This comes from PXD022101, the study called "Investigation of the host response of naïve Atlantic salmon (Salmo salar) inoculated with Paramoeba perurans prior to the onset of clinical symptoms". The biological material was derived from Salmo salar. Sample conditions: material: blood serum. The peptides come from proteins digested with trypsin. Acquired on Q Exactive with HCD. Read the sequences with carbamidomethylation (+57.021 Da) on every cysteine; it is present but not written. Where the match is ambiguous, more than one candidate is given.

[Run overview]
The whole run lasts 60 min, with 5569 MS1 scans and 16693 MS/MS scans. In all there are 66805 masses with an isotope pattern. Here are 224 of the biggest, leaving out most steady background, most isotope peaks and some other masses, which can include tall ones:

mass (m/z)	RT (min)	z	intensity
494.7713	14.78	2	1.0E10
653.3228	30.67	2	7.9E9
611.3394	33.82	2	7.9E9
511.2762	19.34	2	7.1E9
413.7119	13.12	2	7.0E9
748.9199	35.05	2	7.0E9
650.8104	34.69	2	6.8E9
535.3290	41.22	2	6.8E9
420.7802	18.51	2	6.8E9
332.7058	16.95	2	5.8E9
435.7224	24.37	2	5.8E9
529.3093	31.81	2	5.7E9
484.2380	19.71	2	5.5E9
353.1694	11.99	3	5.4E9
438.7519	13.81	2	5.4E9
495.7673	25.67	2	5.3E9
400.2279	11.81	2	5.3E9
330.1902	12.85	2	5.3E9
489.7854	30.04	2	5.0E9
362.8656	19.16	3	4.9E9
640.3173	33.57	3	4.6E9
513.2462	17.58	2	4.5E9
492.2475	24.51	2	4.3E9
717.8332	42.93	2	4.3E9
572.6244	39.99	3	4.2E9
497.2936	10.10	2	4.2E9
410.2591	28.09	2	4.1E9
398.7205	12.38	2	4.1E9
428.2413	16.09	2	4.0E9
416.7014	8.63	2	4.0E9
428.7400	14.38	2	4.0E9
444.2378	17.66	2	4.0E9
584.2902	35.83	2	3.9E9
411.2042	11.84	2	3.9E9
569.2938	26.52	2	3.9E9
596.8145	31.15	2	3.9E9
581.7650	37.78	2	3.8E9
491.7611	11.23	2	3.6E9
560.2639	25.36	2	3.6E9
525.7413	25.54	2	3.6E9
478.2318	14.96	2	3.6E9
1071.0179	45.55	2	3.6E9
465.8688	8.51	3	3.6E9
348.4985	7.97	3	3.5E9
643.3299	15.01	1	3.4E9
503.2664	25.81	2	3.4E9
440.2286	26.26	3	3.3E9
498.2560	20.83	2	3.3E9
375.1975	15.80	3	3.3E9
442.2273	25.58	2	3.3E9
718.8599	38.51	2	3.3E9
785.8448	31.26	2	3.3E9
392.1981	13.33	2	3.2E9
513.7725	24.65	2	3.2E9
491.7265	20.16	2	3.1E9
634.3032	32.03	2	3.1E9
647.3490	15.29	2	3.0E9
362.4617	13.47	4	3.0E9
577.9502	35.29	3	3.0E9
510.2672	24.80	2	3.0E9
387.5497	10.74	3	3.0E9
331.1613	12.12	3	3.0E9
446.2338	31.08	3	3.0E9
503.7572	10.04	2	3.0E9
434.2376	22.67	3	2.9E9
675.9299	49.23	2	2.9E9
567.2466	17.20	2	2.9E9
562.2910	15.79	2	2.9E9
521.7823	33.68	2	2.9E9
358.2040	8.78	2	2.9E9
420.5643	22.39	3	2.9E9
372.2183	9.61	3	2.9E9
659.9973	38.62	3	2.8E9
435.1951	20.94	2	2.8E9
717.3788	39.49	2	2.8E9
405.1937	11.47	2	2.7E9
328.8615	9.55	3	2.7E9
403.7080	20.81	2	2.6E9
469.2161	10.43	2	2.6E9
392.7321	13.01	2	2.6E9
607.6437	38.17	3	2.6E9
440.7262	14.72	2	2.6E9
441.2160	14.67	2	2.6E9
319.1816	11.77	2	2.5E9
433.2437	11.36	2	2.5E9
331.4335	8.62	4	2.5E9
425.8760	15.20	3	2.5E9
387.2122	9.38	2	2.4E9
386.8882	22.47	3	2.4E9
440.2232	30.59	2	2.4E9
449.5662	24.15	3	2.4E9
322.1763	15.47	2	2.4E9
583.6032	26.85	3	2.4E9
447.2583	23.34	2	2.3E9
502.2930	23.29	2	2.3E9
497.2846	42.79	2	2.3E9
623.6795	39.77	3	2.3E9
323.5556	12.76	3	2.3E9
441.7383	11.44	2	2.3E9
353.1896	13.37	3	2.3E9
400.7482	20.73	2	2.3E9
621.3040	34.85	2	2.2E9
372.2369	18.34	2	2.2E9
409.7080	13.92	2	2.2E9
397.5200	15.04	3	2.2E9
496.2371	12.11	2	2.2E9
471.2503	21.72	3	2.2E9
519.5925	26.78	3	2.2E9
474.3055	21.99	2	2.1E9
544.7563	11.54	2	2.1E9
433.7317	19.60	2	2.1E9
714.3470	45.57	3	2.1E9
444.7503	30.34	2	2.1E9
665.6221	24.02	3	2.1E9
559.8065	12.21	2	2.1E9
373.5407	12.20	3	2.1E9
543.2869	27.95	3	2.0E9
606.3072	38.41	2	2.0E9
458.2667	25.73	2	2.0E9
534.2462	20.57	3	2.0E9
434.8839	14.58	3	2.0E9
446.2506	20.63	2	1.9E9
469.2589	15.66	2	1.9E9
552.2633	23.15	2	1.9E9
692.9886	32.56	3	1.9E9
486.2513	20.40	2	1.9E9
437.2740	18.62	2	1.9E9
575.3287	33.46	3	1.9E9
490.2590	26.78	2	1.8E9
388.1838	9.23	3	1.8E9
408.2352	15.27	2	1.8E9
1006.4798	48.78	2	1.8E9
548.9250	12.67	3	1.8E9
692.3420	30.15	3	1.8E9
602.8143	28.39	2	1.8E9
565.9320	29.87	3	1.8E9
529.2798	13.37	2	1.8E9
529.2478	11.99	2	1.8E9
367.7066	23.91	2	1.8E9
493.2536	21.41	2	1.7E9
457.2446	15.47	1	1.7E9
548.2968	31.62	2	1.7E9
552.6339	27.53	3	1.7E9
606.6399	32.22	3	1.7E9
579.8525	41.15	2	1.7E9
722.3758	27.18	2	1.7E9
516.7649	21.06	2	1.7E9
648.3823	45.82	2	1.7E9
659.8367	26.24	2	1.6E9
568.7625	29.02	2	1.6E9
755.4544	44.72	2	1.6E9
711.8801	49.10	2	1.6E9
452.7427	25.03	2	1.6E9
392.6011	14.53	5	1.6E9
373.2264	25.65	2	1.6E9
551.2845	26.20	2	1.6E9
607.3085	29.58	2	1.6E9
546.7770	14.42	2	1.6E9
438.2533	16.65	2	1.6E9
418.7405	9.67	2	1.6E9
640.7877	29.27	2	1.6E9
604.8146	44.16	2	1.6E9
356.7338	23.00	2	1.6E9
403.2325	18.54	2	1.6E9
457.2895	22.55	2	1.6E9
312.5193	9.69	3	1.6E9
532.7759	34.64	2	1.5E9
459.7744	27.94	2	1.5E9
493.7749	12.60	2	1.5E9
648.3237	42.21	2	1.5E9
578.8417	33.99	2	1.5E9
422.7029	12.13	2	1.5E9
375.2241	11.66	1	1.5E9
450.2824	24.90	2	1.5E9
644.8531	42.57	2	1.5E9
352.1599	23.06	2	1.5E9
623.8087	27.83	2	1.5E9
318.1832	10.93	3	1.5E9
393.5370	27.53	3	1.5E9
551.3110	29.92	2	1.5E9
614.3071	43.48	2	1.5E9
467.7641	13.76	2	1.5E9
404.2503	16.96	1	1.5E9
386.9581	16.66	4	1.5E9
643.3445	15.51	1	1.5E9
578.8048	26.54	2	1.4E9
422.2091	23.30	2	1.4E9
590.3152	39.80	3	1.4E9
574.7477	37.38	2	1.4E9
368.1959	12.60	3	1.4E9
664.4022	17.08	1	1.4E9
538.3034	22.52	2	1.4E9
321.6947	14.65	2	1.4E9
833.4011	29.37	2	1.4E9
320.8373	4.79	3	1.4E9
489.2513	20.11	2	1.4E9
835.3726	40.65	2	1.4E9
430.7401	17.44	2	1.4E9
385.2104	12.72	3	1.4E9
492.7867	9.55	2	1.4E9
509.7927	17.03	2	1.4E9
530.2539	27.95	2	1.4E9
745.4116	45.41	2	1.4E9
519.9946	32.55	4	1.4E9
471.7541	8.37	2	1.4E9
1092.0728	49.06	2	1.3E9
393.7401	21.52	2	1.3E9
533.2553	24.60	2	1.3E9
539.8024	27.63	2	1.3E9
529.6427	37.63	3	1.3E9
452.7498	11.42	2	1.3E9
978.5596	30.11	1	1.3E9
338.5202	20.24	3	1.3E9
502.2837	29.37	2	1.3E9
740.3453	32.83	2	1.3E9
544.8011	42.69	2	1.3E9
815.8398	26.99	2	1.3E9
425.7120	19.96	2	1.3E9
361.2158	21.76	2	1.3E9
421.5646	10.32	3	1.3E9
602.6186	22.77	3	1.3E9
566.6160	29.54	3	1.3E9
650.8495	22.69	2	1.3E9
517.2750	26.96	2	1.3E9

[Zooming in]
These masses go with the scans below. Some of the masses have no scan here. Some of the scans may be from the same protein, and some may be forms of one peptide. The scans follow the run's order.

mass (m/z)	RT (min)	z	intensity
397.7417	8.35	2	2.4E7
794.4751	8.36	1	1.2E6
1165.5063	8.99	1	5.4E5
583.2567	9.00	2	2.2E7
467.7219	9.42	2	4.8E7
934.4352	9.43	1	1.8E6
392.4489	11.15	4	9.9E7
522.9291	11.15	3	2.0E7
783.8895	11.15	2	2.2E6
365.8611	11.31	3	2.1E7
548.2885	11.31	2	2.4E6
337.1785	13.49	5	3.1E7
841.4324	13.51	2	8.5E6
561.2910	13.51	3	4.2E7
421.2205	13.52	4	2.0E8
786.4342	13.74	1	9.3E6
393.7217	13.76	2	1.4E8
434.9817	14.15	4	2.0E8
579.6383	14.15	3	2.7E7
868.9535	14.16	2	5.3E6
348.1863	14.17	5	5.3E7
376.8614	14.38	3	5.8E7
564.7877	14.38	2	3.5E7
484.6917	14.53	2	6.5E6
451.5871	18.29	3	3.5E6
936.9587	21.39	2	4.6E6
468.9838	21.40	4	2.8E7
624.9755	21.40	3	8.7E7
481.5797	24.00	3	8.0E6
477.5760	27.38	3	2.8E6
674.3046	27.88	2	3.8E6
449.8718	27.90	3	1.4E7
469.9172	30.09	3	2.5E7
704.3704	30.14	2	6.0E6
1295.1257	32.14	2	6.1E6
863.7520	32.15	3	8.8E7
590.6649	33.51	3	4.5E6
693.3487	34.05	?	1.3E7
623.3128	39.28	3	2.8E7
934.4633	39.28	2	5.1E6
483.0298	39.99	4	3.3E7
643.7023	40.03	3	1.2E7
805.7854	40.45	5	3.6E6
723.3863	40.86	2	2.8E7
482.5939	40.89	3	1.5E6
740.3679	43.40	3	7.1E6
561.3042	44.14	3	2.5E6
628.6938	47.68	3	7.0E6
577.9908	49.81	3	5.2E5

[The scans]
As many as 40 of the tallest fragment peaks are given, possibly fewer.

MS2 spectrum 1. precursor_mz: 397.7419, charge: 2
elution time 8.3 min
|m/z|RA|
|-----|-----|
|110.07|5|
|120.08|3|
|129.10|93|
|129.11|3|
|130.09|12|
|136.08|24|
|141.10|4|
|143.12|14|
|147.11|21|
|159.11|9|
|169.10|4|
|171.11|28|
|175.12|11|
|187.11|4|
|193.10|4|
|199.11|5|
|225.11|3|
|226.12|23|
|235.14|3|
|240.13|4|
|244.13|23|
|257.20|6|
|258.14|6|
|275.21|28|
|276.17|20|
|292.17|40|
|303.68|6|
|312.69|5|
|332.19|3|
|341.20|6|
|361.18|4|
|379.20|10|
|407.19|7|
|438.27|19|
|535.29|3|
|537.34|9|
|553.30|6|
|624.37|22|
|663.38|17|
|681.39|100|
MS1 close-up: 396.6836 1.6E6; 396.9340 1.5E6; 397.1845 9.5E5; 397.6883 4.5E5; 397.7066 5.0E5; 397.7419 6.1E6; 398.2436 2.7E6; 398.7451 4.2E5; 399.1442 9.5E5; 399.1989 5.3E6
Matched peaks:
129.10  y1-H2O
130.09  y1-NH3
136.08  immonium Y
143.12  a2
147.11  y1
159.11  int SV-CO
169.10  int SV-H2O
171.11  b2
187.11  int SV
226.12  int GSV-H2O
240.13  b3-H2O
244.13  int GSV
257.20  y2-H2O
258.14  b3
275.21  y2
292.17  int YK
303.68  y5-H2O++
312.69  y5++
332.19  y6-H2O++
341.20  y6++
407.19  int GSVY
438.27  y3
537.34  y4
624.37  y5
663.38  y6-H2O
681.39  y6
Best match: IGSVYKK
Match probability: 99%
Other candidates: none found
From: ferroxidase (cp, A0A1S3KL83)

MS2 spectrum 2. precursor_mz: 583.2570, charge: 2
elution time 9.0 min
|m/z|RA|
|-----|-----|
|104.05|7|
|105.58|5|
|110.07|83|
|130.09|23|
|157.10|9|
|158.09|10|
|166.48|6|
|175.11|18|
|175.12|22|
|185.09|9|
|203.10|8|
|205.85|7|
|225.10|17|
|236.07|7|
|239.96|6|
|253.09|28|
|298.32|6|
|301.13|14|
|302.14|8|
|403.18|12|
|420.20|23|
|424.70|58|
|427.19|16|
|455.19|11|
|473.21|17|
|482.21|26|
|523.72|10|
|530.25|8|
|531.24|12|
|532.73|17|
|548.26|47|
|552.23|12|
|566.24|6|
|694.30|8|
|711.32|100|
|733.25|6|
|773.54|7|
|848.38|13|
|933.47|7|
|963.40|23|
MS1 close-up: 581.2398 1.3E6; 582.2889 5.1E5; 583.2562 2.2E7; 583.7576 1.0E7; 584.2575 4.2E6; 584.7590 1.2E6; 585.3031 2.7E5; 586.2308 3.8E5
Matched peaks:
104.05  immonium M
110.07  immonium H
158.09  y1-NH3
175.11  a2
175.12  y1
185.09  b2-H2O
203.10  b2
225.10  int DH-CO
253.09  int DH
301.13  int HY
403.18  y4-NH3
420.20  y4
424.70  y7++
427.19  a4
455.19  b4
473.21  y8-H2O++
482.21  y8++
523.72  y9-H2O++
531.24  y5-NH3
532.73  y9++
548.26  y5
694.30  y6-NH3
711.32  y6
848.38  y7
963.40  y8
Best match: TTDHYQGGMR
Match probability: 99%
Other candidates: none found
From: ferroxidase (cp, A0A1S3KL83)

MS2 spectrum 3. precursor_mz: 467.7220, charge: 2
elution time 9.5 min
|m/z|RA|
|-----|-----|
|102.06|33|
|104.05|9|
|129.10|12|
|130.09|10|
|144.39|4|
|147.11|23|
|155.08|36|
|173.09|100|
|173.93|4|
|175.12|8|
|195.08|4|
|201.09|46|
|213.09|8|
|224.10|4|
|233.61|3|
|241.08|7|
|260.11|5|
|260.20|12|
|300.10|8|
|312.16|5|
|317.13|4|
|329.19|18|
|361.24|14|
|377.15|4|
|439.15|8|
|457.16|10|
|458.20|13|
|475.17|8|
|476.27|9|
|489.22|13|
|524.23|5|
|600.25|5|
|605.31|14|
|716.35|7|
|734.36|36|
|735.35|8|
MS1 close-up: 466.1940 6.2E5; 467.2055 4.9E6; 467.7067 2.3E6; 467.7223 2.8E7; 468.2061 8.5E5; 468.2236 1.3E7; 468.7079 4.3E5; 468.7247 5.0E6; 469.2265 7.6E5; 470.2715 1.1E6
Matched peaks:
102.06  immonium E
129.10  y1-H2O
130.09  y1-NH3
147.11  y1
173.09  a2
201.09  b2
260.20  y2
361.24  y3
475.17  int EEDT
476.27  y4
605.31  y5
716.35  y6-H2O
734.36  y6
Best match: AEEEDTIK
Match probability: 98%
Other candidates: none found
From: ferroxidase (cp, A0A1S3KL83)

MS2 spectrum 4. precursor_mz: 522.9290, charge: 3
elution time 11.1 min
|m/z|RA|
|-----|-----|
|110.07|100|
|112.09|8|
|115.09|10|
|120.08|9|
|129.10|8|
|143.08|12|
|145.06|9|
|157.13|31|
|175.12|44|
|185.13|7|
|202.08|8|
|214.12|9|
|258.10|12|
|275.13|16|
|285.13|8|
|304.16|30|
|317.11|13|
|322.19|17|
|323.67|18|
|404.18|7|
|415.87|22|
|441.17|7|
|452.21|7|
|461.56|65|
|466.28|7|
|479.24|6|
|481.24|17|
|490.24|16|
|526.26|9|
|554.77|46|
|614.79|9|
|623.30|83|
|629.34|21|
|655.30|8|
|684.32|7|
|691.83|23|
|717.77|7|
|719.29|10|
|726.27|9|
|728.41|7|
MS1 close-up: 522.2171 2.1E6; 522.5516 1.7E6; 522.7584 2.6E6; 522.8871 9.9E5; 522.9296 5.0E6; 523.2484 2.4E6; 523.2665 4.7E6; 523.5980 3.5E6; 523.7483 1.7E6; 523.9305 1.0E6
Matched peaks:
110.07  immonium H
112.09  immonium R-NH3
120.08  immonium F
157.13  a2
175.12  y1
185.13  b2
275.13  int HH
285.13  int HF
304.16  y2
322.19  b3
323.67  y5++
415.87  y10+++
461.56  y11+++
481.24  y8++
554.77  y9++
614.79  y10-NH3++
623.30  y10++
691.83  y11++
Best match: AIHHFVTDRGEER
Match probability: 99%
Other candidates: none found
From: N-acetylmuramoyl-L-alanine amidase (LOC106564993, A0A1S3L7S4)
Looks chimeric with: SGGDVYYKR, charge 2, m/z 522.76; its peaks: b2 145.06, b3 202.08, b4 317.11, y3 466.28, y4 629.34, y5 728.41

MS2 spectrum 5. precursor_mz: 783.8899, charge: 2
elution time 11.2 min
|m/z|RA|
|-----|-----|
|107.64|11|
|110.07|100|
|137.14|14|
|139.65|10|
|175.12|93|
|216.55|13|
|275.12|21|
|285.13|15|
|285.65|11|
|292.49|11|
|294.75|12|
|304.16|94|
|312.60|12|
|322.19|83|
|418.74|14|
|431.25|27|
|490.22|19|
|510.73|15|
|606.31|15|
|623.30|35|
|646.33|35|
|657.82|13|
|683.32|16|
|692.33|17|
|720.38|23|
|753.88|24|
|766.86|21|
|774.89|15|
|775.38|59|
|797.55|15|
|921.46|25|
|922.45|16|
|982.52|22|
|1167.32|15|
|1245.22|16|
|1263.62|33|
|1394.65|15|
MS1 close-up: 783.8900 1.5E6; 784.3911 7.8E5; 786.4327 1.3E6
The same neutral mass as scan 4, in a different charge state and at about the same time. Shared peaks include that scan's b3, y1, y2 and y10++.
Matched peaks:
110.07  immonium H
175.12  y1
275.12  int HH
285.13  int HF
304.16  y2
322.19  b3
490.22  y4
606.31  b5
623.30  y10++
646.33  y5
683.32  y11-NH3++
774.89  precursor-H2O++
775.38  precursor-NH3++
921.46  b8
1263.62  b11
Best match: AIHHFVTDRGEER
Match probability: 99%
Other candidates: none found
From: N-acetylmuramoyl-L-alanine amidase (LOC106564993, A0A1S3L7S4)

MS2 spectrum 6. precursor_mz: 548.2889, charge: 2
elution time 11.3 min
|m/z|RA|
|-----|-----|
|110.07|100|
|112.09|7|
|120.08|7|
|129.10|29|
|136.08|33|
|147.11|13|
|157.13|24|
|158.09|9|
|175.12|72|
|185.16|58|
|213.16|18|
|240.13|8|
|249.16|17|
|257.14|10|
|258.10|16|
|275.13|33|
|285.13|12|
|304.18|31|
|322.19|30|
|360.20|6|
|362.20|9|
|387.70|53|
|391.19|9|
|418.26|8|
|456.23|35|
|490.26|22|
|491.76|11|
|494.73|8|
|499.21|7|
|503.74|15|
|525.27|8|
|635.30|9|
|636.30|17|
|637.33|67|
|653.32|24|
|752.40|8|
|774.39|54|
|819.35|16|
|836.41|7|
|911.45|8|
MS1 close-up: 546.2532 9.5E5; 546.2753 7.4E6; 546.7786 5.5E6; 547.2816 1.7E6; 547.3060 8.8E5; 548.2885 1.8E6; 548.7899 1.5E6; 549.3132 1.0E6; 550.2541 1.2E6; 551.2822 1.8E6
Against scan 4, the neutral mass is about 471.20 Da lighter. Recurring here: scan 4's b3 and y1. Moved by the same mass, divided by the ion's charge: scan 4's y10++ to 387.70 (y6++ here), y11++ to 456.23 (y7++ here).
Matched peaks:
110.07  immonium H
112.09  immonium R-NH3
120.08  immonium F
157.13  a2
158.09  y1-NH3
175.12  y1
257.14  int HF-CO
275.13  int HH
285.13  int HF
304.18  b3-H2O
322.19  b3
387.70  y6++
391.19  y3
456.23  y7++
490.26  y4
637.33  y5
774.39  y6
911.45  y7
Best match: AIHHFVTDR
Match probability: 99%
Other candidates: none found
From: N-acetylmuramoyl-L-alanine amidase (LOC106564993, A0A1S3L7S4)

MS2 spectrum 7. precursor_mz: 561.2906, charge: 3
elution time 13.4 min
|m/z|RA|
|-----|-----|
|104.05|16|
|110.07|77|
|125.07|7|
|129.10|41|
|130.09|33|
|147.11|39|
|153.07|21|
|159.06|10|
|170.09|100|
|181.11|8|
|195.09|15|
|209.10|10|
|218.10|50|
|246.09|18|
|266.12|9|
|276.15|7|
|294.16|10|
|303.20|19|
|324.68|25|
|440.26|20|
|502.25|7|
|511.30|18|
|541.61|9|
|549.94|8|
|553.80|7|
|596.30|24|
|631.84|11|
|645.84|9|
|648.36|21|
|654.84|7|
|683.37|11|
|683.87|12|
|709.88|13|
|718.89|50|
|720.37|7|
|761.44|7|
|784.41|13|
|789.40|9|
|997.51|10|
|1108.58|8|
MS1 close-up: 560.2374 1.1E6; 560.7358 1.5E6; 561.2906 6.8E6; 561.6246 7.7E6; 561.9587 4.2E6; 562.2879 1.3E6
Matched peaks:
104.05  immonium M
110.07  immonium H
129.10  y1-H2O
130.09  y1-NH3
147.11  y1
181.11  int HA-CO
195.09  int HG
209.10  int HA
218.10  a2
246.09  b2
266.12  int AHG
294.16  int HGV
303.20  y3
324.68  y6++
440.26  y4
511.30  y5
648.36  y6
683.37  y12++
683.87  y12++ 13C
709.88  y13-H2O++
718.89  y13++
761.44  y7
784.41  y14++
1108.58  y10
Best match: NMATRPYSIHAHGVK
Match probability: 99%
Other candidates: none found
From: ferroxidase (cp, A0A1S3KL83)

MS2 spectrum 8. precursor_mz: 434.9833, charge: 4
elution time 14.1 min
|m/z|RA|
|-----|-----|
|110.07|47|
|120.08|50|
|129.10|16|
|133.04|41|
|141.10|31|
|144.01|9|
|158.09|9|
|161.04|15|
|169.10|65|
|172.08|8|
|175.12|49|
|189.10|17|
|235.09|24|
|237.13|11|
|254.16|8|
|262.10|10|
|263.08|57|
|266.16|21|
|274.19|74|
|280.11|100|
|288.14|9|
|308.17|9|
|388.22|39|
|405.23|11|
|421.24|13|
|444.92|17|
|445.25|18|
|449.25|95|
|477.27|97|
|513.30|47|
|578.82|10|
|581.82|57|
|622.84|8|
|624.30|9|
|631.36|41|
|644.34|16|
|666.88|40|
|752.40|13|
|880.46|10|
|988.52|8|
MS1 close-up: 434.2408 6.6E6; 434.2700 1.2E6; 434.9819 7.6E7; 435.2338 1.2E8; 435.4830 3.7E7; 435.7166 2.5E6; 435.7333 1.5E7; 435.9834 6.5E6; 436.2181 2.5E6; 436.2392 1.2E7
Matched peaks:
110.07  immonium H
120.08  immonium F
133.04  a1
141.10  int PA-CO
158.09  y1-NH3
169.10  int PA
175.12  y1
237.13  int VH
254.16  int PR
266.16  int HK
274.19  y2
280.11  a2
308.17  int AVH
388.22  y10+++
405.23  int PAVH
421.24  y11+++
444.92  y12+++
445.25  y12+++ 13C
449.25  y8++
477.27  y13+++
513.30  y9++
581.82  y10++
622.84  y11-NH3++
631.36  y11++
644.34  y6
666.88  y12++
Best match: CFPAVHKPRPSGEVR
Match probability: 90%
Other candidates: none found
From: ferroxidase (cp, A0A1S3KL83)

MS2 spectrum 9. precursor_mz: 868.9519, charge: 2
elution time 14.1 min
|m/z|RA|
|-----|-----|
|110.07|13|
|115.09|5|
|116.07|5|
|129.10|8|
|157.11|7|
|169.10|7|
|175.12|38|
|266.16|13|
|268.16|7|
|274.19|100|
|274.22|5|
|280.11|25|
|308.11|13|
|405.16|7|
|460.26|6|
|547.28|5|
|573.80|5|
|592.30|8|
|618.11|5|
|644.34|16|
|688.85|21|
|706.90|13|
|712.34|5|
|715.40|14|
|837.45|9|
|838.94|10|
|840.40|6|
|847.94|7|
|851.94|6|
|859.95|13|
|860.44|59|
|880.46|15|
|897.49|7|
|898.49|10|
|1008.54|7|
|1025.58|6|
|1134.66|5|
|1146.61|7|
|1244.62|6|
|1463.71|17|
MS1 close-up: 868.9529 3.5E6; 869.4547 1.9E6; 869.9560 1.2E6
Same neutral mass as scan 8, at another charge and at about the same time. Shared peaks include scan 8's y1, y2 and y6.
Matched peaks:
110.07  immonium H
157.11  y1-H2O
169.10  int PA
175.12  y1
266.16  int HK
268.16  int PAV
274.19  y2
280.11  a2
308.11  b2
405.16  b3
460.26  y4
547.28  y5
644.34  y6
706.90  y13-NH3++
715.40  y13++
859.95  precursor-H2O++
860.44  precursor-NH3++
880.46  y8-NH3
897.49  y8
1025.58  y9
1463.71  b13
Best match: CFPAVHKPRPSGEVR
Match probability: 99%
Other candidates: none found
From: ferroxidase (cp, A0A1S3KL83)

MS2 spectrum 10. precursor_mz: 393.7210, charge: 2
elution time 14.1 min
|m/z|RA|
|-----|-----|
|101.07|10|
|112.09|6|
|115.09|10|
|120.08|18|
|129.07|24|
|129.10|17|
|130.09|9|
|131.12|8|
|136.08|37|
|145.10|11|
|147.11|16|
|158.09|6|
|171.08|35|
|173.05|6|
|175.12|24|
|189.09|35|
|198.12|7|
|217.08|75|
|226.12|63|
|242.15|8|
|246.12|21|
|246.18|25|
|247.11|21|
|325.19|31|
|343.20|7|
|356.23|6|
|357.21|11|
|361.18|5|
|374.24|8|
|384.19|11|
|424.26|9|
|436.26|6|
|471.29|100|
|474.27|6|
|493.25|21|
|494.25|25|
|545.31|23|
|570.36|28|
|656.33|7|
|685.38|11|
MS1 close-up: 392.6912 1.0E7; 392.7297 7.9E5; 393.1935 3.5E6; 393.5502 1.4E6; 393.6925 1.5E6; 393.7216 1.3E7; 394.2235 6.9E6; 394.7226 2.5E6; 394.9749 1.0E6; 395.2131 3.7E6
Matched peaks:
101.07  immonium Q
129.10  y1-H2O
130.09  y1-NH3
147.11  y1
189.09  a2
198.12  int PQ-CO
217.08  b2
226.12  int PQ
246.18  y2
325.19  int VPQ
343.20  y6++
356.23  y3-H2O
357.21  y3-NH3
374.24  y3
424.26  int VPQV
471.29  y4
570.36  y5
685.38  y6
Best match: TDVPQVK
Match probability: 99%
Other candidates: none found
From: ferroxidase (cp, A0A1S3KL83)

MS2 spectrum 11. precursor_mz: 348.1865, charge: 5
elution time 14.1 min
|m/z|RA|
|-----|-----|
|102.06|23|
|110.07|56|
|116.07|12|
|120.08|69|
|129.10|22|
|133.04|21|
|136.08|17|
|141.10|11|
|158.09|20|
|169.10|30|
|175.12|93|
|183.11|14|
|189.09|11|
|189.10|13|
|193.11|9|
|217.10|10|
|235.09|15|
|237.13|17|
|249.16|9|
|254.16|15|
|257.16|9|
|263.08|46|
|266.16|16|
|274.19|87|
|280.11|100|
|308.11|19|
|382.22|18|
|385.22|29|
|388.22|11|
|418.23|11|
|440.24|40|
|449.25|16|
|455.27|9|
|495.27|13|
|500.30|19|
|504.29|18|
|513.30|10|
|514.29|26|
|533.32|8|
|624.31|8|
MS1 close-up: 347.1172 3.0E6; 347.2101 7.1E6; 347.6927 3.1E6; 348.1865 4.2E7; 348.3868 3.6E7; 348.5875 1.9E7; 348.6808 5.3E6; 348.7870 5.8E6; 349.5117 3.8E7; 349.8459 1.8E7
The same neutral mass as scan 9, at another charge and at about the same time. The peaks in common include that scan's b2, y1 and y2.
Matched peaks:
102.06  immonium E
110.07  immonium H
120.08  immonium F
133.04  a1
141.10  int PA-CO
158.09  y1-NH3
169.10  int PA
175.12  y1
193.11  y3-H2O++
237.13  int VH
254.16  int PR
257.16  y2-NH3
266.16  int HK
274.19  y2
280.11  a2
308.11  b2
385.22  y3-H2O
388.22  y10+++
440.24  y8-H2O++
449.25  y8++
495.27  int PRPSG
504.29  y9-H2O++
513.30  y9++
533.32  int PAVHK
624.31  int PRPSGE
Best match: CFPAVHKPRPSGEVR
Match probability: 90%
Other candidates: none found
From: ferroxidase (cp, A0A1S3KL83)

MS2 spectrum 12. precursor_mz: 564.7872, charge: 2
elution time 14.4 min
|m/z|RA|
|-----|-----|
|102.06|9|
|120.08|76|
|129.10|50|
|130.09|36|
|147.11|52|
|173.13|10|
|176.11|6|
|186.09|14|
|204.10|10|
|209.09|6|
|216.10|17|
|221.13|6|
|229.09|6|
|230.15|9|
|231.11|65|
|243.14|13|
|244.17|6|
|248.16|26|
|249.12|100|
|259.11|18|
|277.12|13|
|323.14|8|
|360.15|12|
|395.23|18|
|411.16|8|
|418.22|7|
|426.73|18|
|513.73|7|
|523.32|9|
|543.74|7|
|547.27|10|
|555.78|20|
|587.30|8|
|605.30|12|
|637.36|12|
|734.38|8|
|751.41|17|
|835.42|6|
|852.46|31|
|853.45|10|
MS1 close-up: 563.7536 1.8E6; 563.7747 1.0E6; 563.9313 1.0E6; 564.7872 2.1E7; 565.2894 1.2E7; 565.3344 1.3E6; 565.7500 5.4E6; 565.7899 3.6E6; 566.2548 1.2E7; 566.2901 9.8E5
Matched peaks:
102.06  a1
120.08  immonium F
129.10  y1-H2O
130.09  y1-NH3
147.11  y1
216.10  int TN
229.09  int NN
230.15  y2-H2O
243.14  int NK
248.16  y2
249.12  a2
259.11  b2-H2O
277.12  b2
360.15  b3-H2O
395.23  y3
418.22  y7-NH3++
426.73  y7++
523.32  y4
555.78  precursor-H2O++
637.36  y5
734.38  y6-NH3
751.41  y6
835.42  y7-NH3
852.46  y7
Best match: EFTNNKFTK
Match probability: 99%
Other candidates: none found
From: ferroxidase (cp, A0A1S3KL83)

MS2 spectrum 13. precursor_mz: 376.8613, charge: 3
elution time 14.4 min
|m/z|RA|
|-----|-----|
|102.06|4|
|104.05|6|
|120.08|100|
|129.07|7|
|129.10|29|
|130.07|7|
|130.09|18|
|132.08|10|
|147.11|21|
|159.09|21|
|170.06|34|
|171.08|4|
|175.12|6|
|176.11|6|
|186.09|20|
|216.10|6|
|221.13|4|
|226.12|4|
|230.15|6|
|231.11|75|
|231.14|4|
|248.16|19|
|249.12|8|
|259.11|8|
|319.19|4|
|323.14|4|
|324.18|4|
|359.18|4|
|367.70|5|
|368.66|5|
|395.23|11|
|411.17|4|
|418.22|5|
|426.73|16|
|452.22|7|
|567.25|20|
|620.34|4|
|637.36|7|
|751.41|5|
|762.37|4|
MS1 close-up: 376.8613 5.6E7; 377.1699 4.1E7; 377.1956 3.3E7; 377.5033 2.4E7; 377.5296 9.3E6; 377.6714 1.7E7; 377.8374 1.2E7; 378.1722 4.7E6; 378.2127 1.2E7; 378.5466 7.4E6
Same neutral mass as scan 12, in a different charge state and at about the same time. The peaks in common include scan 12's y1, y2, y3, y5, y6 and y7++.
Matched peaks:
102.06  a1
120.08  immonium F
129.10  y1-H2O
130.09  y1-NH3
147.11  y1
216.10  int TN
230.15  y2-H2O
231.14  y2-NH3
248.16  y2
249.12  a2
259.11  b2-H2O
319.19  y5++
367.70  y6-NH3++
395.23  y3
418.22  y7-NH3++
426.73  y7++
620.34  y5-NH3
637.36  y5
751.41  y6
Best match: EFTNNKFTK
Match probability: 99%
Other candidates: none found
From: ferroxidase (cp, A0A1S3KL83)

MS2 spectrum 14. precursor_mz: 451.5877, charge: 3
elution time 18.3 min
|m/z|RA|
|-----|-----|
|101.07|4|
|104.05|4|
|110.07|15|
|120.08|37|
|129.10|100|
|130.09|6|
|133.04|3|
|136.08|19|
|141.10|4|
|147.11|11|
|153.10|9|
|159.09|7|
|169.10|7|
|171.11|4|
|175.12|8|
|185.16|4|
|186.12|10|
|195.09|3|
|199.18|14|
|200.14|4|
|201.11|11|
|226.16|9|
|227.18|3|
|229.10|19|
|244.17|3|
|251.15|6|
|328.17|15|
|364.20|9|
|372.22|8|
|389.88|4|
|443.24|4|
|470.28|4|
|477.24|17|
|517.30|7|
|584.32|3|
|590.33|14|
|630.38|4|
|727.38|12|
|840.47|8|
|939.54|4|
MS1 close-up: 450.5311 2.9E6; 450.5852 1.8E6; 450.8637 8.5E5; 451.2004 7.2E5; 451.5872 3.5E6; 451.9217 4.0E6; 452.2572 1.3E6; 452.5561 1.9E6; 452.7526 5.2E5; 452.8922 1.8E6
Matched peaks:
104.05  immonium M
110.07  immonium H
169.10  b2-NH3
175.12  y1
186.12  b2
328.17  int PMV
364.20  y7++
389.88  y11+++
470.28  y9++
477.24  y5
584.32  y11++
590.33  y6
727.38  y7
840.47  y8
939.54  y9
Best match: GKPMVIHLGGTSR
Match probability: 99%
Other candidates: none found
From: Gelsolin (LOC106584171, A0A1S3PAL0)

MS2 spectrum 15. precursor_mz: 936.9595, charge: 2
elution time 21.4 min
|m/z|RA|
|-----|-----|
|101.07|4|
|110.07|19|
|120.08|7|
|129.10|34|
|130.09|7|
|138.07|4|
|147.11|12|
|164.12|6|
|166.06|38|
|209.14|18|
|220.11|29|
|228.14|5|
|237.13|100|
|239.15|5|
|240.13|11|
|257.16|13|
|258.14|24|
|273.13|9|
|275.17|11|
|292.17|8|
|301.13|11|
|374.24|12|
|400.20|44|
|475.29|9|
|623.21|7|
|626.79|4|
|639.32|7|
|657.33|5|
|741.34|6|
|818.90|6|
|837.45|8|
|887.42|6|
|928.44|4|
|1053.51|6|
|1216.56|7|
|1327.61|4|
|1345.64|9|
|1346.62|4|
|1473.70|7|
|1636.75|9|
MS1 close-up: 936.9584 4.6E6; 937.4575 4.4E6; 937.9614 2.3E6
Matched peaks:
101.07  immonium Q
110.07  immonium H
120.08  immonium F
129.10  y1-H2O
130.09  y1-NH3
147.11  y1
209.14  a2
228.14  int VQ
237.13  b2
257.16  y2-H2O
258.14  y2-NH3
273.13  int HY-CO
275.17  y2
292.17  int YK
301.13  int HY
374.24  y3
400.20  b3
475.29  y4
639.32  b5-H2O
657.33  b5
741.34  b12-H2O++
818.90  y13++
837.45  y7
887.42  y14++
928.44  precursor-NH3++
1053.51  y9
1327.61  y11-H2O
1345.64  y11
1473.70  y12
Best match: VHYKEYTDNTFTVQK
Match probability: 99%
Other candidates: none found
From: ferroxidase (cp, A0A1S3KL83)

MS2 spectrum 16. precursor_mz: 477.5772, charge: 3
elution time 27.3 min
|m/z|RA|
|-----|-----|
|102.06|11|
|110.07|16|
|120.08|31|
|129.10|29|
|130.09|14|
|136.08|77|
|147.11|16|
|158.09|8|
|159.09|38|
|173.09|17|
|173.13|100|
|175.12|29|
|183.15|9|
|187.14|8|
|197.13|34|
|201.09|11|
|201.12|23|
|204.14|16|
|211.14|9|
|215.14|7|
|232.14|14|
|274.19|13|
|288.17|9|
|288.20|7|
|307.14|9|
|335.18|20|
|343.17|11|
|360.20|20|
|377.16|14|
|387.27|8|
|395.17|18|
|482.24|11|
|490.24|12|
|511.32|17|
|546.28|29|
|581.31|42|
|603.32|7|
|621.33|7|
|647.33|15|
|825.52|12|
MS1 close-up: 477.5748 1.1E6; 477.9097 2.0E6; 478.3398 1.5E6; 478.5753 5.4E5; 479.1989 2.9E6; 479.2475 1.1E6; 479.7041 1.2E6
Matched peaks:
102.06  a1
110.07  immonium H
136.08  immonium Y
158.09  y1-NH3
159.09  immonium W
175.12  y1
232.14  y2
343.17  y3-NH3
360.20  y3
377.16  b3-H2O
395.17  b3
490.24  b4-H2O
546.28  y4
603.32  b5-H2O
621.33  b5
647.33  y5
Best match: EQHIIYTWQGR
Match probability: 99%
Other candidates: none found
From: Gelsolin (LOC106584171, A0A1S3PAL0)

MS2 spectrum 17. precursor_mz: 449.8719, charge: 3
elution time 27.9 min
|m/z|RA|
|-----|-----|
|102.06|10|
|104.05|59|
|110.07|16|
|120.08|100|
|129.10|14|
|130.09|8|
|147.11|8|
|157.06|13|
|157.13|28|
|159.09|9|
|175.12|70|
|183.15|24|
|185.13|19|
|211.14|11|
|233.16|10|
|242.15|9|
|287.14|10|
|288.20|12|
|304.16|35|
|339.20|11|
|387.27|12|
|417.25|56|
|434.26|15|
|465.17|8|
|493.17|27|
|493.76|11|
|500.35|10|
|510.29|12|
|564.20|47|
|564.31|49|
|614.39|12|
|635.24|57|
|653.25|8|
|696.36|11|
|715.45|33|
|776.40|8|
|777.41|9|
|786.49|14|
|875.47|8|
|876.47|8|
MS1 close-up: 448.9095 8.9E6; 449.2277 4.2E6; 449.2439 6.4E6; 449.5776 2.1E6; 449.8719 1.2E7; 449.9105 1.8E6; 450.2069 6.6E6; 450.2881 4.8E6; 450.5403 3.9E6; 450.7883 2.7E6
Matched peaks:
102.06  a1
104.05  immonium M
110.07  immonium H
120.08  immonium F
175.12  y1
287.14  y2-NH3
304.16  y2
417.25  y3
493.17  b4-H2O
564.20  b5-H2O
564.31  y4
635.24  b6-H2O
653.25  b6
Best match: EDEHAAMFLER
Match probability: 99%
Other candidates: none found
From: ferroxidase (cp, A0A1S3KL83)
Looks chimeric with: LATNLVIR, charge 2, m/z 450.29; its peaks: b2 185.13, y2 288.20, y3 387.27, y4 500.35, y5 614.39, y6 715.45, y7 786.49

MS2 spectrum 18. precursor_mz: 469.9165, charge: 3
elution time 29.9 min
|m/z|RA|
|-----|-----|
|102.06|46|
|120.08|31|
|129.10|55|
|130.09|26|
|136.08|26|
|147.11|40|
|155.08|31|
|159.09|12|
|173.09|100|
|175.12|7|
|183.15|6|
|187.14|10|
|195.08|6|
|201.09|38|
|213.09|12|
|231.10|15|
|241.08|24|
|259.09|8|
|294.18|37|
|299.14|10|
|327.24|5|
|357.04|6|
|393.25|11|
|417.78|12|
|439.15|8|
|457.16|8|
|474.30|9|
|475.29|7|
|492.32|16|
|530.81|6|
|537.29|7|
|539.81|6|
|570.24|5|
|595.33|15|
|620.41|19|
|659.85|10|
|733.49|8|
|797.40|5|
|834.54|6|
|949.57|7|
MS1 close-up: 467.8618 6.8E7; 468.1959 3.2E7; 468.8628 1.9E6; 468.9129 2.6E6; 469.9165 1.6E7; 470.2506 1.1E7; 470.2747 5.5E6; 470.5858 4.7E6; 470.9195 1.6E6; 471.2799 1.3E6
Against scan 3, the neutral mass is about 473.30 Da heavier. Shared peaks include scan 3's b2 and y1. Moved by the same mass: that scan's y2 to 733.49 (y6 here), y3 to 834.54 (y7 here), y4 to 949.57 (y8 here).
Matched peaks:
102.06  immonium E
120.08  immonium F
129.10  y1-H2O
130.09  y1-NH3
147.11  y1
173.09  a2
201.09  b2
231.10  int EE-CO
241.08  int EE-H2O
259.09  int EE
294.18  y2
327.24  int KVV
393.25  y3
417.78  y7++
474.30  y4-H2O
475.29  y8++
492.32  y4
530.81  y9-H2O++
539.81  y9++
595.33  y10-H2O++
620.41  y5
659.85  y11-H2O++
733.49  y6
834.54  y7
949.57  y8
Best match: AEEEDTIKVVFK
Match probability: 99%
Other candidates: none found
From: ferroxidase (cp, A0A1S3KL83)

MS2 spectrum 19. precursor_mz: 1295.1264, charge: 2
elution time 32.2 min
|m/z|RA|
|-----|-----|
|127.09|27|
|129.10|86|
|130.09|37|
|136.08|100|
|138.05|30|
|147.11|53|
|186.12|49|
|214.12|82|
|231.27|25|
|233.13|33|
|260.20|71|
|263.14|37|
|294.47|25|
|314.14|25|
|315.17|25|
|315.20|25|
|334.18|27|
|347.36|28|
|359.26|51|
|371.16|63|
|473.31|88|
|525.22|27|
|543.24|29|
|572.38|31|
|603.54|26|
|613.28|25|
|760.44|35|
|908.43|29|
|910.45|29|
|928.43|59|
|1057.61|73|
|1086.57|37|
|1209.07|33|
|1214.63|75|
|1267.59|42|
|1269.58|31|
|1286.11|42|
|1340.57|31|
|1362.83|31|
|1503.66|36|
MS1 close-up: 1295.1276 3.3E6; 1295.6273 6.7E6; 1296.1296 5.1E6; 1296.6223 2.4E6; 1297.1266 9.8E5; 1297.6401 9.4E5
Matched peaks:
129.10  y1-H2O
130.09  y1-NH3
136.08  immonium Y
147.11  y1
186.12  int VN-CO
214.12  int VN
260.20  y2
315.17  int TVN
359.26  y3
371.16  int GPTD
473.31  y4
525.22  b6-H2O
543.24  b6
572.38  y5
928.43  b9
1086.57  y9
1209.07  y22++
1214.63  y11
1286.11  precursor-H2O++
1503.66  b15
Best match: TAGPTDKQETCSVGAYYSTVNVIK
Match probability: 90%
Other candidates: none found
From: ferroxidase (cp, A0A1S3KL83)

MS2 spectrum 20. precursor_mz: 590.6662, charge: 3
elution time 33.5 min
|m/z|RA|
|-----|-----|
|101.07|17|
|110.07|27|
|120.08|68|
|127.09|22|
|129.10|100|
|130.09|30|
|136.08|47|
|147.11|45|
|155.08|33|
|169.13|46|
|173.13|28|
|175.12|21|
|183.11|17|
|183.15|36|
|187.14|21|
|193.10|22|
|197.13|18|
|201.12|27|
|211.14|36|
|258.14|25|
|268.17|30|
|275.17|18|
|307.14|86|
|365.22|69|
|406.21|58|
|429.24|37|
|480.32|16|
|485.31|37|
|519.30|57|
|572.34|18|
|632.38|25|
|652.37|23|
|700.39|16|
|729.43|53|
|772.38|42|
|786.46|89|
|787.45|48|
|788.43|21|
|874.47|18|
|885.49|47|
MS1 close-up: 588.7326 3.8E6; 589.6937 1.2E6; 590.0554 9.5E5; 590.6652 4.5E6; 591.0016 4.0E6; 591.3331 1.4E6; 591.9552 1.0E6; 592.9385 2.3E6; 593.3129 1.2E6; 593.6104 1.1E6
Matched peaks:
127.09  int GP-CO
129.10  y1-H2O
130.09  y1-NH3
147.11  y1
155.08  int GP
169.13  a2
183.15  int PL-CO
197.13  b2
211.14  int PL
258.14  int SGL
268.17  int GPL
307.14  y2
365.22  y6++
406.21  y3
519.30  y4
632.38  y5
729.43  y6
772.38  b8
786.46  y7
Best match: PVKDTSSGLVGPLLVCK
Match probability: 99%
Other candidates: none found
From: ferroxidase (cp, A0A1S3KL83)

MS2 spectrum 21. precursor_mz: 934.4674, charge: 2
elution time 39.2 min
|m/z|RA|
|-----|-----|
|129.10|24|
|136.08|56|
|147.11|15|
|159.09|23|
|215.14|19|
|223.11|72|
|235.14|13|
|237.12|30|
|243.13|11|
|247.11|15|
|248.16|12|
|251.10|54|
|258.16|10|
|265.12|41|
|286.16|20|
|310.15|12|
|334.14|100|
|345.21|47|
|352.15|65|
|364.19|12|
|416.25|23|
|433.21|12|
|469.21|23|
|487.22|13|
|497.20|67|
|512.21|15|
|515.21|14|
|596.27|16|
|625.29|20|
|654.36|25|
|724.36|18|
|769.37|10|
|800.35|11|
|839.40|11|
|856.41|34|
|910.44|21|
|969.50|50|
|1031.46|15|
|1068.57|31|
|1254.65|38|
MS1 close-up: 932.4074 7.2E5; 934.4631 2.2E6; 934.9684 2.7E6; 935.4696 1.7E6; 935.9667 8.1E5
Matched peaks:
129.10  y1-H2O
136.08  immonium Y
147.11  y1
159.09  immonium W
223.11  a2
237.12  int YT-CO
247.11  int YT-H2O
248.16  y2
251.10  b2
258.16  int VW-CO
265.12  int YT
286.16  int VW
310.15  int THA
334.14  b3-H2O
345.21  y3
352.15  b3
364.19  int TYV
416.25  y4
487.22  a4
497.20  b4-H2O
515.21  b4
596.27  b5-H2O
654.36  y6
769.37  y7
800.35  b6
839.40  y8-NH3
856.41  y8
969.50  y9
1068.57  y10
1254.65  y11
Best match: SYTYVWVLSDTHAPTK
Match probability: 99%
Other candidates: none found
From: ferroxidase (cp, A0A1S3KL83)

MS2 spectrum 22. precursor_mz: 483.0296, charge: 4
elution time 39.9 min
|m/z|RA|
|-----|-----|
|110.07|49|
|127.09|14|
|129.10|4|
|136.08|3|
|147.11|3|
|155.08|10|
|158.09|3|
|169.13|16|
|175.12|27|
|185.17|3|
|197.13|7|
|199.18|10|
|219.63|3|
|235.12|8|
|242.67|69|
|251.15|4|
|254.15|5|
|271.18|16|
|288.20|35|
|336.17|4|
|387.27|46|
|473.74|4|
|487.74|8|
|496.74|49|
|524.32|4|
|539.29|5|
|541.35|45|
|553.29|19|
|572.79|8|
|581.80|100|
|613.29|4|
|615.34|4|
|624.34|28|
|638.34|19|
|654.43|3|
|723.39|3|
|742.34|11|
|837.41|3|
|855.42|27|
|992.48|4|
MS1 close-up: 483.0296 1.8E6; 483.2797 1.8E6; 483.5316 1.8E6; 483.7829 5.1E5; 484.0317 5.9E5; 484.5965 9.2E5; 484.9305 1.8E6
Matched peaks:
110.07  immonium H
127.09  int GP-CO
155.08  int GP
158.09  y1-NH3
169.13  int PV-CO
175.12  y1
197.13  int PV
242.67  y4++
251.15  int LH
254.15  int GPV
271.18  y5++
288.20  y2
387.27  y3
487.74  b8-H2O++
496.74  b8++
524.32  y5-NH3
541.35  y5
553.29  b9++
572.79  b10-H2O++
581.80  b10++
613.29  b5
638.34  b11++
654.43  y6
723.39  b13++
742.34  b6
837.41  b7-H2O
855.42  b7
992.48  b8
Best match: ERTPEELHLGILGPVIR
Match probability: 99%
Other candidates: none found
From: ferroxidase (cp, A0A1S3KL83)

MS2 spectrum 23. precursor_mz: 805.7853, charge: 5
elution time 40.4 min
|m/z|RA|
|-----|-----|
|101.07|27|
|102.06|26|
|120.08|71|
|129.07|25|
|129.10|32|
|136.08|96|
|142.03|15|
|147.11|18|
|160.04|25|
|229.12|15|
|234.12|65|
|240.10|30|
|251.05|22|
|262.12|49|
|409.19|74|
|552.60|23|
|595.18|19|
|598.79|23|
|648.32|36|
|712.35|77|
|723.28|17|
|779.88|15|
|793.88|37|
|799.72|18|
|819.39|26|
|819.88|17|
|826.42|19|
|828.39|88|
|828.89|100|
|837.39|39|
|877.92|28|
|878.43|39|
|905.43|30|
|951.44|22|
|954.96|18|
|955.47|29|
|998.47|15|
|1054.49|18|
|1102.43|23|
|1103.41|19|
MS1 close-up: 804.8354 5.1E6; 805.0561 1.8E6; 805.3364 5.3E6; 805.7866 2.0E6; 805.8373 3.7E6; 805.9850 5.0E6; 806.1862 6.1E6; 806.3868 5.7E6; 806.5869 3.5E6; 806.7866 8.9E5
Matched peaks:
101.07  immonium Q
102.06  immonium E
120.08  immonium F
129.10  y1-H2O
136.08  immonium Y
147.11  y1
229.12  int VE
598.79  b11++
648.32  b12++
712.35  b13++
793.88  b14++
819.39  y13++
826.42  y7
828.39  b15-H2O++
828.89  b15-NH3++
837.39  b15++
877.92  b16-H2O++
878.43  b16-NH3++
905.43  b8
951.44  b17++
954.96  y16++
955.47  y8
998.47  y17++
Best match: ASRPFSMQPHGVQYSVEQSGTLYYNELEESYTAKK
Match probability: 90%
Other candidates: none found
From: ferroxidase (cp, A0A1S3KL83)

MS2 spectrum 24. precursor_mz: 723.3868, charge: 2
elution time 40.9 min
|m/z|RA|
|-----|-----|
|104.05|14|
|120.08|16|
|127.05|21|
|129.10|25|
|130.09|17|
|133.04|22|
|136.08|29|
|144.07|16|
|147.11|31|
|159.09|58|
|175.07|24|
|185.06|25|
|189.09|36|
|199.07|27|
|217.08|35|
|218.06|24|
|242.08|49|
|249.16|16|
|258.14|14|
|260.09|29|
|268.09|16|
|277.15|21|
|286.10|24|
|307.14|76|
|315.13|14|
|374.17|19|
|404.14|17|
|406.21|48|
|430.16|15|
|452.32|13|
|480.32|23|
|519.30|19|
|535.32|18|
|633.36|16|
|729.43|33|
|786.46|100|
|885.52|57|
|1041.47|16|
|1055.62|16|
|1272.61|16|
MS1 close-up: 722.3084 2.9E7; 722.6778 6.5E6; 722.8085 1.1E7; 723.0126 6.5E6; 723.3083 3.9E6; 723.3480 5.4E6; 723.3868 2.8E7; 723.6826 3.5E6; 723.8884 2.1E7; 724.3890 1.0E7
Relative to scan 20, the neutral mass is about 324.22 Da lighter. Recurring here: that scan's y1, y2, y3, y4, y6 and y7.
Matched peaks:
129.10  y1-H2O
130.09  y1-NH3
133.04  immonium C(cam)
147.11  y1
175.07  int SS
189.09  a2
199.07  b2-H2O
217.08  b2
258.14  int SGL
286.10  b3-H2O
307.14  y2
406.21  y3
430.16  b5-H2O
519.30  y4
729.43  y6
786.46  y7
885.52  y8
Best match: DTSSGLVGPLLVCK
Match probability: 99%
Other candidates: none found
From: ferroxidase (cp, A0A1S3KL83)

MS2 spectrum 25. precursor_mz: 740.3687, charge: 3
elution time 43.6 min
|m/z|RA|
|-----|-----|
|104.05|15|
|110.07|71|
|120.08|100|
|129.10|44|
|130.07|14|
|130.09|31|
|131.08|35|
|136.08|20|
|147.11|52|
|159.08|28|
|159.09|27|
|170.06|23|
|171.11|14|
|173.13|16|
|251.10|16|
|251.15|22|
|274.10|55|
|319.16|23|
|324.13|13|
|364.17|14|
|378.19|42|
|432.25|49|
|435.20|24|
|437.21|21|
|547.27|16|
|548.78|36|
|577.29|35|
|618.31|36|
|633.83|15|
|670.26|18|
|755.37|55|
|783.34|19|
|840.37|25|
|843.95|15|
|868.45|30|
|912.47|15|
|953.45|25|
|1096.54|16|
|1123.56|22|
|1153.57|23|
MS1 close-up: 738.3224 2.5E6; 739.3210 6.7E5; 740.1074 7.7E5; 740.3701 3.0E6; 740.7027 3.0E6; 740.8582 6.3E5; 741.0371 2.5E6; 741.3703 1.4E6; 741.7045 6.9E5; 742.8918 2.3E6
Matched peaks:
104.05  immonium M
110.07  immonium H
129.10  y1-H2O
130.09  y1-NH3
131.08  a2
147.11  y1
159.08  b2
171.11  int LG
251.15  int HL
274.10  b3
319.16  y3
324.13  int HAD
378.19  y7++
432.25  y4
437.21  int IHAD
547.27  y5
548.78  y10++
577.29  y11++
618.31  y6
633.83  y12++
670.26  b6
755.37  y7
783.34  b7
840.37  b8
843.95  y16++
868.45  y8
953.45  b9
1096.54  y10
1123.56  b11
1153.57  y11
Best match: SADMQHLGILGPMIHADIGDK
Match probability: 99%
Other candidates: none found
From: ferroxidase (cp, A0A1S3KL83)

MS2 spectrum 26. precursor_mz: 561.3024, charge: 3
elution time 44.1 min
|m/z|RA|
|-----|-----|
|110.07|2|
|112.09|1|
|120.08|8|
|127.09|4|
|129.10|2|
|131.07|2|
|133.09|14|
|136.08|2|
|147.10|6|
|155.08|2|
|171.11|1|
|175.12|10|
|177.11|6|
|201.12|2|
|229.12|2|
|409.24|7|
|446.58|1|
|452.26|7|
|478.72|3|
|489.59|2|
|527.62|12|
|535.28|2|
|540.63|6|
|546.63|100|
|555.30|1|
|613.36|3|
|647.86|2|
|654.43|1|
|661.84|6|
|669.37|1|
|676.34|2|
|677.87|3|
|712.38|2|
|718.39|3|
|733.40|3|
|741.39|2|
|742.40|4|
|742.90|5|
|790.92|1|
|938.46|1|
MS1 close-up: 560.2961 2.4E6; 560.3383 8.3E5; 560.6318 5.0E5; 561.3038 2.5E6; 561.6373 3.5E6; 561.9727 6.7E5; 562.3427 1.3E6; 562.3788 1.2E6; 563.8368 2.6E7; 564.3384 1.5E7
Matched peaks:
110.07  immonium H
112.09  immonium R-NH3
171.11  a2
175.12  y1
452.26  y12+++
527.62  y14+++
555.30  precursor-H2O+++
654.43  y6
677.87  y12++
733.40  y13-H2O++
742.40  y13++
742.90  y13++ 13C
790.92  y14++
Best match: TPEELHLGILGPVIR + a calcium ion in place of two protons (+37.947 Da) (site open)
Match probability: 40%
Other candidates: none found
From: ferroxidase (cp, A0A1S3KL83), if the peptide is right

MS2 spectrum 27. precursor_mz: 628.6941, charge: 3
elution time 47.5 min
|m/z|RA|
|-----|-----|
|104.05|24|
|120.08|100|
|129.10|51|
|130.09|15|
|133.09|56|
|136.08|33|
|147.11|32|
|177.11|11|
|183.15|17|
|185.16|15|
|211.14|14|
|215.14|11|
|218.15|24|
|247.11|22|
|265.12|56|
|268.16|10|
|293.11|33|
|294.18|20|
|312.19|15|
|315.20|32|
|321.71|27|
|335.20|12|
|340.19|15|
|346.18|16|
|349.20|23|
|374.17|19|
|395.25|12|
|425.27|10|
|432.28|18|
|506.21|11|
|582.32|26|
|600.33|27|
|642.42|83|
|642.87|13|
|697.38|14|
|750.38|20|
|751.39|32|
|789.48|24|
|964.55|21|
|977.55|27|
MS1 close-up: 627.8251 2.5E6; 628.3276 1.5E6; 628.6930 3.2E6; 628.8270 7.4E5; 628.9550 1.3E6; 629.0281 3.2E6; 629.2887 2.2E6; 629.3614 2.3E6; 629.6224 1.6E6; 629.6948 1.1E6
Matched peaks:
104.05  immonium M
120.08  immonium F
129.10  y1-H2O
130.09  y1-NH3
147.11  y1
183.15  int PL-CO
211.14  int PL
215.14  int LT
218.15  y2
268.16  int PLG
294.18  int PLT-H2O
312.19  int PLT
321.71  y6++
340.19  b7-H2O++
349.20  b7++
395.25  y7++
425.27  int PLTL
432.28  y4
582.32  b6-H2O
600.33  b6
642.42  y6
642.87  y12++
697.38  b7
789.48  y7
964.55  b10
977.55  y9
Best match: AKLEGTPPLGMFPLTLAK
Match probability: 99%
Other candidates: none found
From: N-acetylmuramoyl-L-alanine amidase (LOC106564993, A0A1S3L7S4)

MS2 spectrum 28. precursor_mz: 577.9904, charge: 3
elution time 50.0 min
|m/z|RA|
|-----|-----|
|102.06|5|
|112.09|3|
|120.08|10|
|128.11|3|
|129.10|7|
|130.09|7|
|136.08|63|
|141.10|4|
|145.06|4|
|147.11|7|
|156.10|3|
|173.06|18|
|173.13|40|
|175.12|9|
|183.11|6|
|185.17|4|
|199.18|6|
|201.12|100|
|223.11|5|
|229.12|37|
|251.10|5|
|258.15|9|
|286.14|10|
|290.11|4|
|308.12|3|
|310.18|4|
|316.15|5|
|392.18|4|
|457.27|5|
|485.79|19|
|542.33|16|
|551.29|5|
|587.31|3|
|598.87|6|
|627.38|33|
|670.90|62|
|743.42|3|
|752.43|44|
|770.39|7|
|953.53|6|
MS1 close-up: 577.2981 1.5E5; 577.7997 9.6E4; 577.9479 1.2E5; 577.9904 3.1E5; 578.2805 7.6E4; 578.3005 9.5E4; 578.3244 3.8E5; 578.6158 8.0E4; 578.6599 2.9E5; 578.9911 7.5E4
Matched peaks:
112.09  immonium R-NH3
136.08  immonium Y
145.06  int SG
175.12  y1
201.12  a2
223.11  int YS-CO
229.12  b2
251.10  int YS
258.15  int SGL
290.11  int YSG-H2O
308.12  int YSG
392.18  b3
457.27  y7++
485.79  y8++
542.33  y9++
587.31  y4-NH3
598.87  y10++
627.38  y11++
670.90  y12++
743.42  y13-H2O++
752.43  y13++
953.53  y8-NH3
Best match: DLYSGLIGPLVICRR
Match probability: 99%
Other candidates: none found
From: ferroxidase (cp, A0A1S3KL83)

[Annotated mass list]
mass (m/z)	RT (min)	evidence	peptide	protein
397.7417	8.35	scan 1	IGSVYKK	ferroxidase (A0A1S3KL83)
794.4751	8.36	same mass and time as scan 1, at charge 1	IGSVYKK	ferroxidase (A0A1S3KL83)
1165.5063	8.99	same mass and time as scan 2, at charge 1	TTDHYQGGMR	ferroxidase (A0A1S3KL83)
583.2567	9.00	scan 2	TTDHYQGGMR	ferroxidase (A0A1S3KL83)
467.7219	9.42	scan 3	AEEEDTIK	ferroxidase (A0A1S3KL83)
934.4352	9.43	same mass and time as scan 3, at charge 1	AEEEDTIK	ferroxidase (A0A1S3KL83)
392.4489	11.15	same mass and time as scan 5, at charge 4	AIHHFVTDRGEER	N-acetylmuramoyl-L-alanine amidase (A0A1S3L7S4)
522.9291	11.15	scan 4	AIHHFVTDRGEER	N-acetylmuramoyl-L-alanine amidase (A0A1S3L7S4)
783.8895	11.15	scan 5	AIHHFVTDRGEER	N-acetylmuramoyl-L-alanine amidase (A0A1S3L7S4)
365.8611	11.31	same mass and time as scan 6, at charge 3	AIHHFVTDR	N-acetylmuramoyl-L-alanine amidase (A0A1S3L7S4)
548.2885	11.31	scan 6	AIHHFVTDR	N-acetylmuramoyl-L-alanine amidase (A0A1S3L7S4)
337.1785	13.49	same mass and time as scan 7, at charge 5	NMATRPYSIHAHGVK	ferroxidase (A0A1S3KL83)
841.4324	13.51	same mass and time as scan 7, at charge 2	NMATRPYSIHAHGVK	ferroxidase (A0A1S3KL83)
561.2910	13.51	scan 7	NMATRPYSIHAHGVK	ferroxidase (A0A1S3KL83)
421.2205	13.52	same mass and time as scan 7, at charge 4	NMATRPYSIHAHGVK	ferroxidase (A0A1S3KL83)
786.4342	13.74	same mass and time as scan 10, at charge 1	TDVPQVK	ferroxidase (A0A1S3KL83)
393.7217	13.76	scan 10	TDVPQVK	ferroxidase (A0A1S3KL83)
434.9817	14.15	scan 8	CFPAVHKPRPSGEVR	ferroxidase (A0A1S3KL83)
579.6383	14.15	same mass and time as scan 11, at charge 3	CFPAVHKPRPSGEVR	ferroxidase (A0A1S3KL83)
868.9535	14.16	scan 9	CFPAVHKPRPSGEVR	ferroxidase (A0A1S3KL83)
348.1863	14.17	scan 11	CFPAVHKPRPSGEVR	ferroxidase (A0A1S3KL83)
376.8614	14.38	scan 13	EFTNNKFTK	ferroxidase (A0A1S3KL83)
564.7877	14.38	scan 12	EFTNNKFTK	ferroxidase (A0A1S3KL83)
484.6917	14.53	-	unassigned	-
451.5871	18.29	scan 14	GKPMVIHLGGTSR	Gelsolin (A0A1S3PAL0)
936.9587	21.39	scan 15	VHYKEYTDNTFTVQK	ferroxidase (A0A1S3KL83)
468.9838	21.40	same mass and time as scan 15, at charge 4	VHYKEYTDNTFTVQK	ferroxidase (A0A1S3KL83)
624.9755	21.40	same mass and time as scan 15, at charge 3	VHYKEYTDNTFTVQK	ferroxidase (A0A1S3KL83)
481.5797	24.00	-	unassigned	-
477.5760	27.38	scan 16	EQHIIYTWQGR	Gelsolin (A0A1S3PAL0)
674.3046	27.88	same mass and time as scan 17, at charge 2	EDEHAAMFLER	ferroxidase (A0A1S3KL83)
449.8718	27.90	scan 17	EDEHAAMFLER	ferroxidase (A0A1S3KL83)
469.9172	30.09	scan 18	AEEEDTIKVVFK	ferroxidase (A0A1S3KL83)
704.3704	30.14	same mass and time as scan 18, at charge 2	AEEEDTIKVVFK	ferroxidase (A0A1S3KL83)
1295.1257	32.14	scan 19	TAGPTDKQETCSVGAYYSTVNVIK	ferroxidase (A0A1S3KL83)
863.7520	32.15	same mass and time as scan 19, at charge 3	TAGPTDKQETCSVGAYYSTVNVIK	ferroxidase (A0A1S3KL83)
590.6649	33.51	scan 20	PVKDTSSGLVGPLLVCK	ferroxidase (A0A1S3KL83)
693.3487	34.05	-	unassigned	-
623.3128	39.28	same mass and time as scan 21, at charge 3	SYTYVWVLSDTHAPTK	ferroxidase (A0A1S3KL83)
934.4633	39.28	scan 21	SYTYVWVLSDTHAPTK	ferroxidase (A0A1S3KL83)
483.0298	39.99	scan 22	ERTPEELHLGILGPVIR	ferroxidase (A0A1S3KL83)
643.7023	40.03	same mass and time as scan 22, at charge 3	ERTPEELHLGILGPVIR	ferroxidase (A0A1S3KL83)
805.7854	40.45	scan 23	ASRPFSMQPHGVQYSVEQSGTLYYNELEESYTAKK	ferroxidase (A0A1S3KL83)
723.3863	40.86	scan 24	DTSSGLVGPLLVCK	ferroxidase (A0A1S3KL83)
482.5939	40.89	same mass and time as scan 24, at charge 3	DTSSGLVGPLLVCK	ferroxidase (A0A1S3KL83)
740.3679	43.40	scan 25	SADMQHLGILGPMIHADIGDK	ferroxidase (A0A1S3KL83)
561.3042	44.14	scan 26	TPEELHLGILGPVIR with a calcium ion in place of two protons (+37.947 Da); the site is not settled (only a guess)	ferroxidase (A0A1S3KL83), if the peptide is right
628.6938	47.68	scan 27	AKLEGTPPLGMFPLTLAK	N-acetylmuramoyl-L-alanine amidase (A0A1S3L7S4)
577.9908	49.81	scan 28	DLYSGLIGPLVICRR	ferroxidase (A0A1S3KL83)

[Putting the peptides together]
- Scans 1, 2, 3, 7, 8, 9, 10, 11, 12, 13, 15, 17, 18, 19, 20, 21, 22, 23, 24, 25 and 28: 18 peptides of ferroxidase (cp, A0A1S3KL83). These scans cover residues 51-61, 66-72, 157-172, 401-415, 465-508, 511-545, 600-616, 755-764, 840-848, 853-873, 880-901 and 918-956 of its 1122 residues. Scan 26 may belong here too.
- Scans 4, 5, 6 and 27: 3 peptides of N-acetylmuramoyl-L-alanine amidase (LOC106564993, A0A1S3L7S4). These scans cover residues 94-106 and 132-149 of its 482 residues.
- Scans 14 and 16: 2 peptides of Gelsolin (LOC106584171, A0A1S3PAL0). These scans cover residues 429-439 and 484-496 of its 720 residues.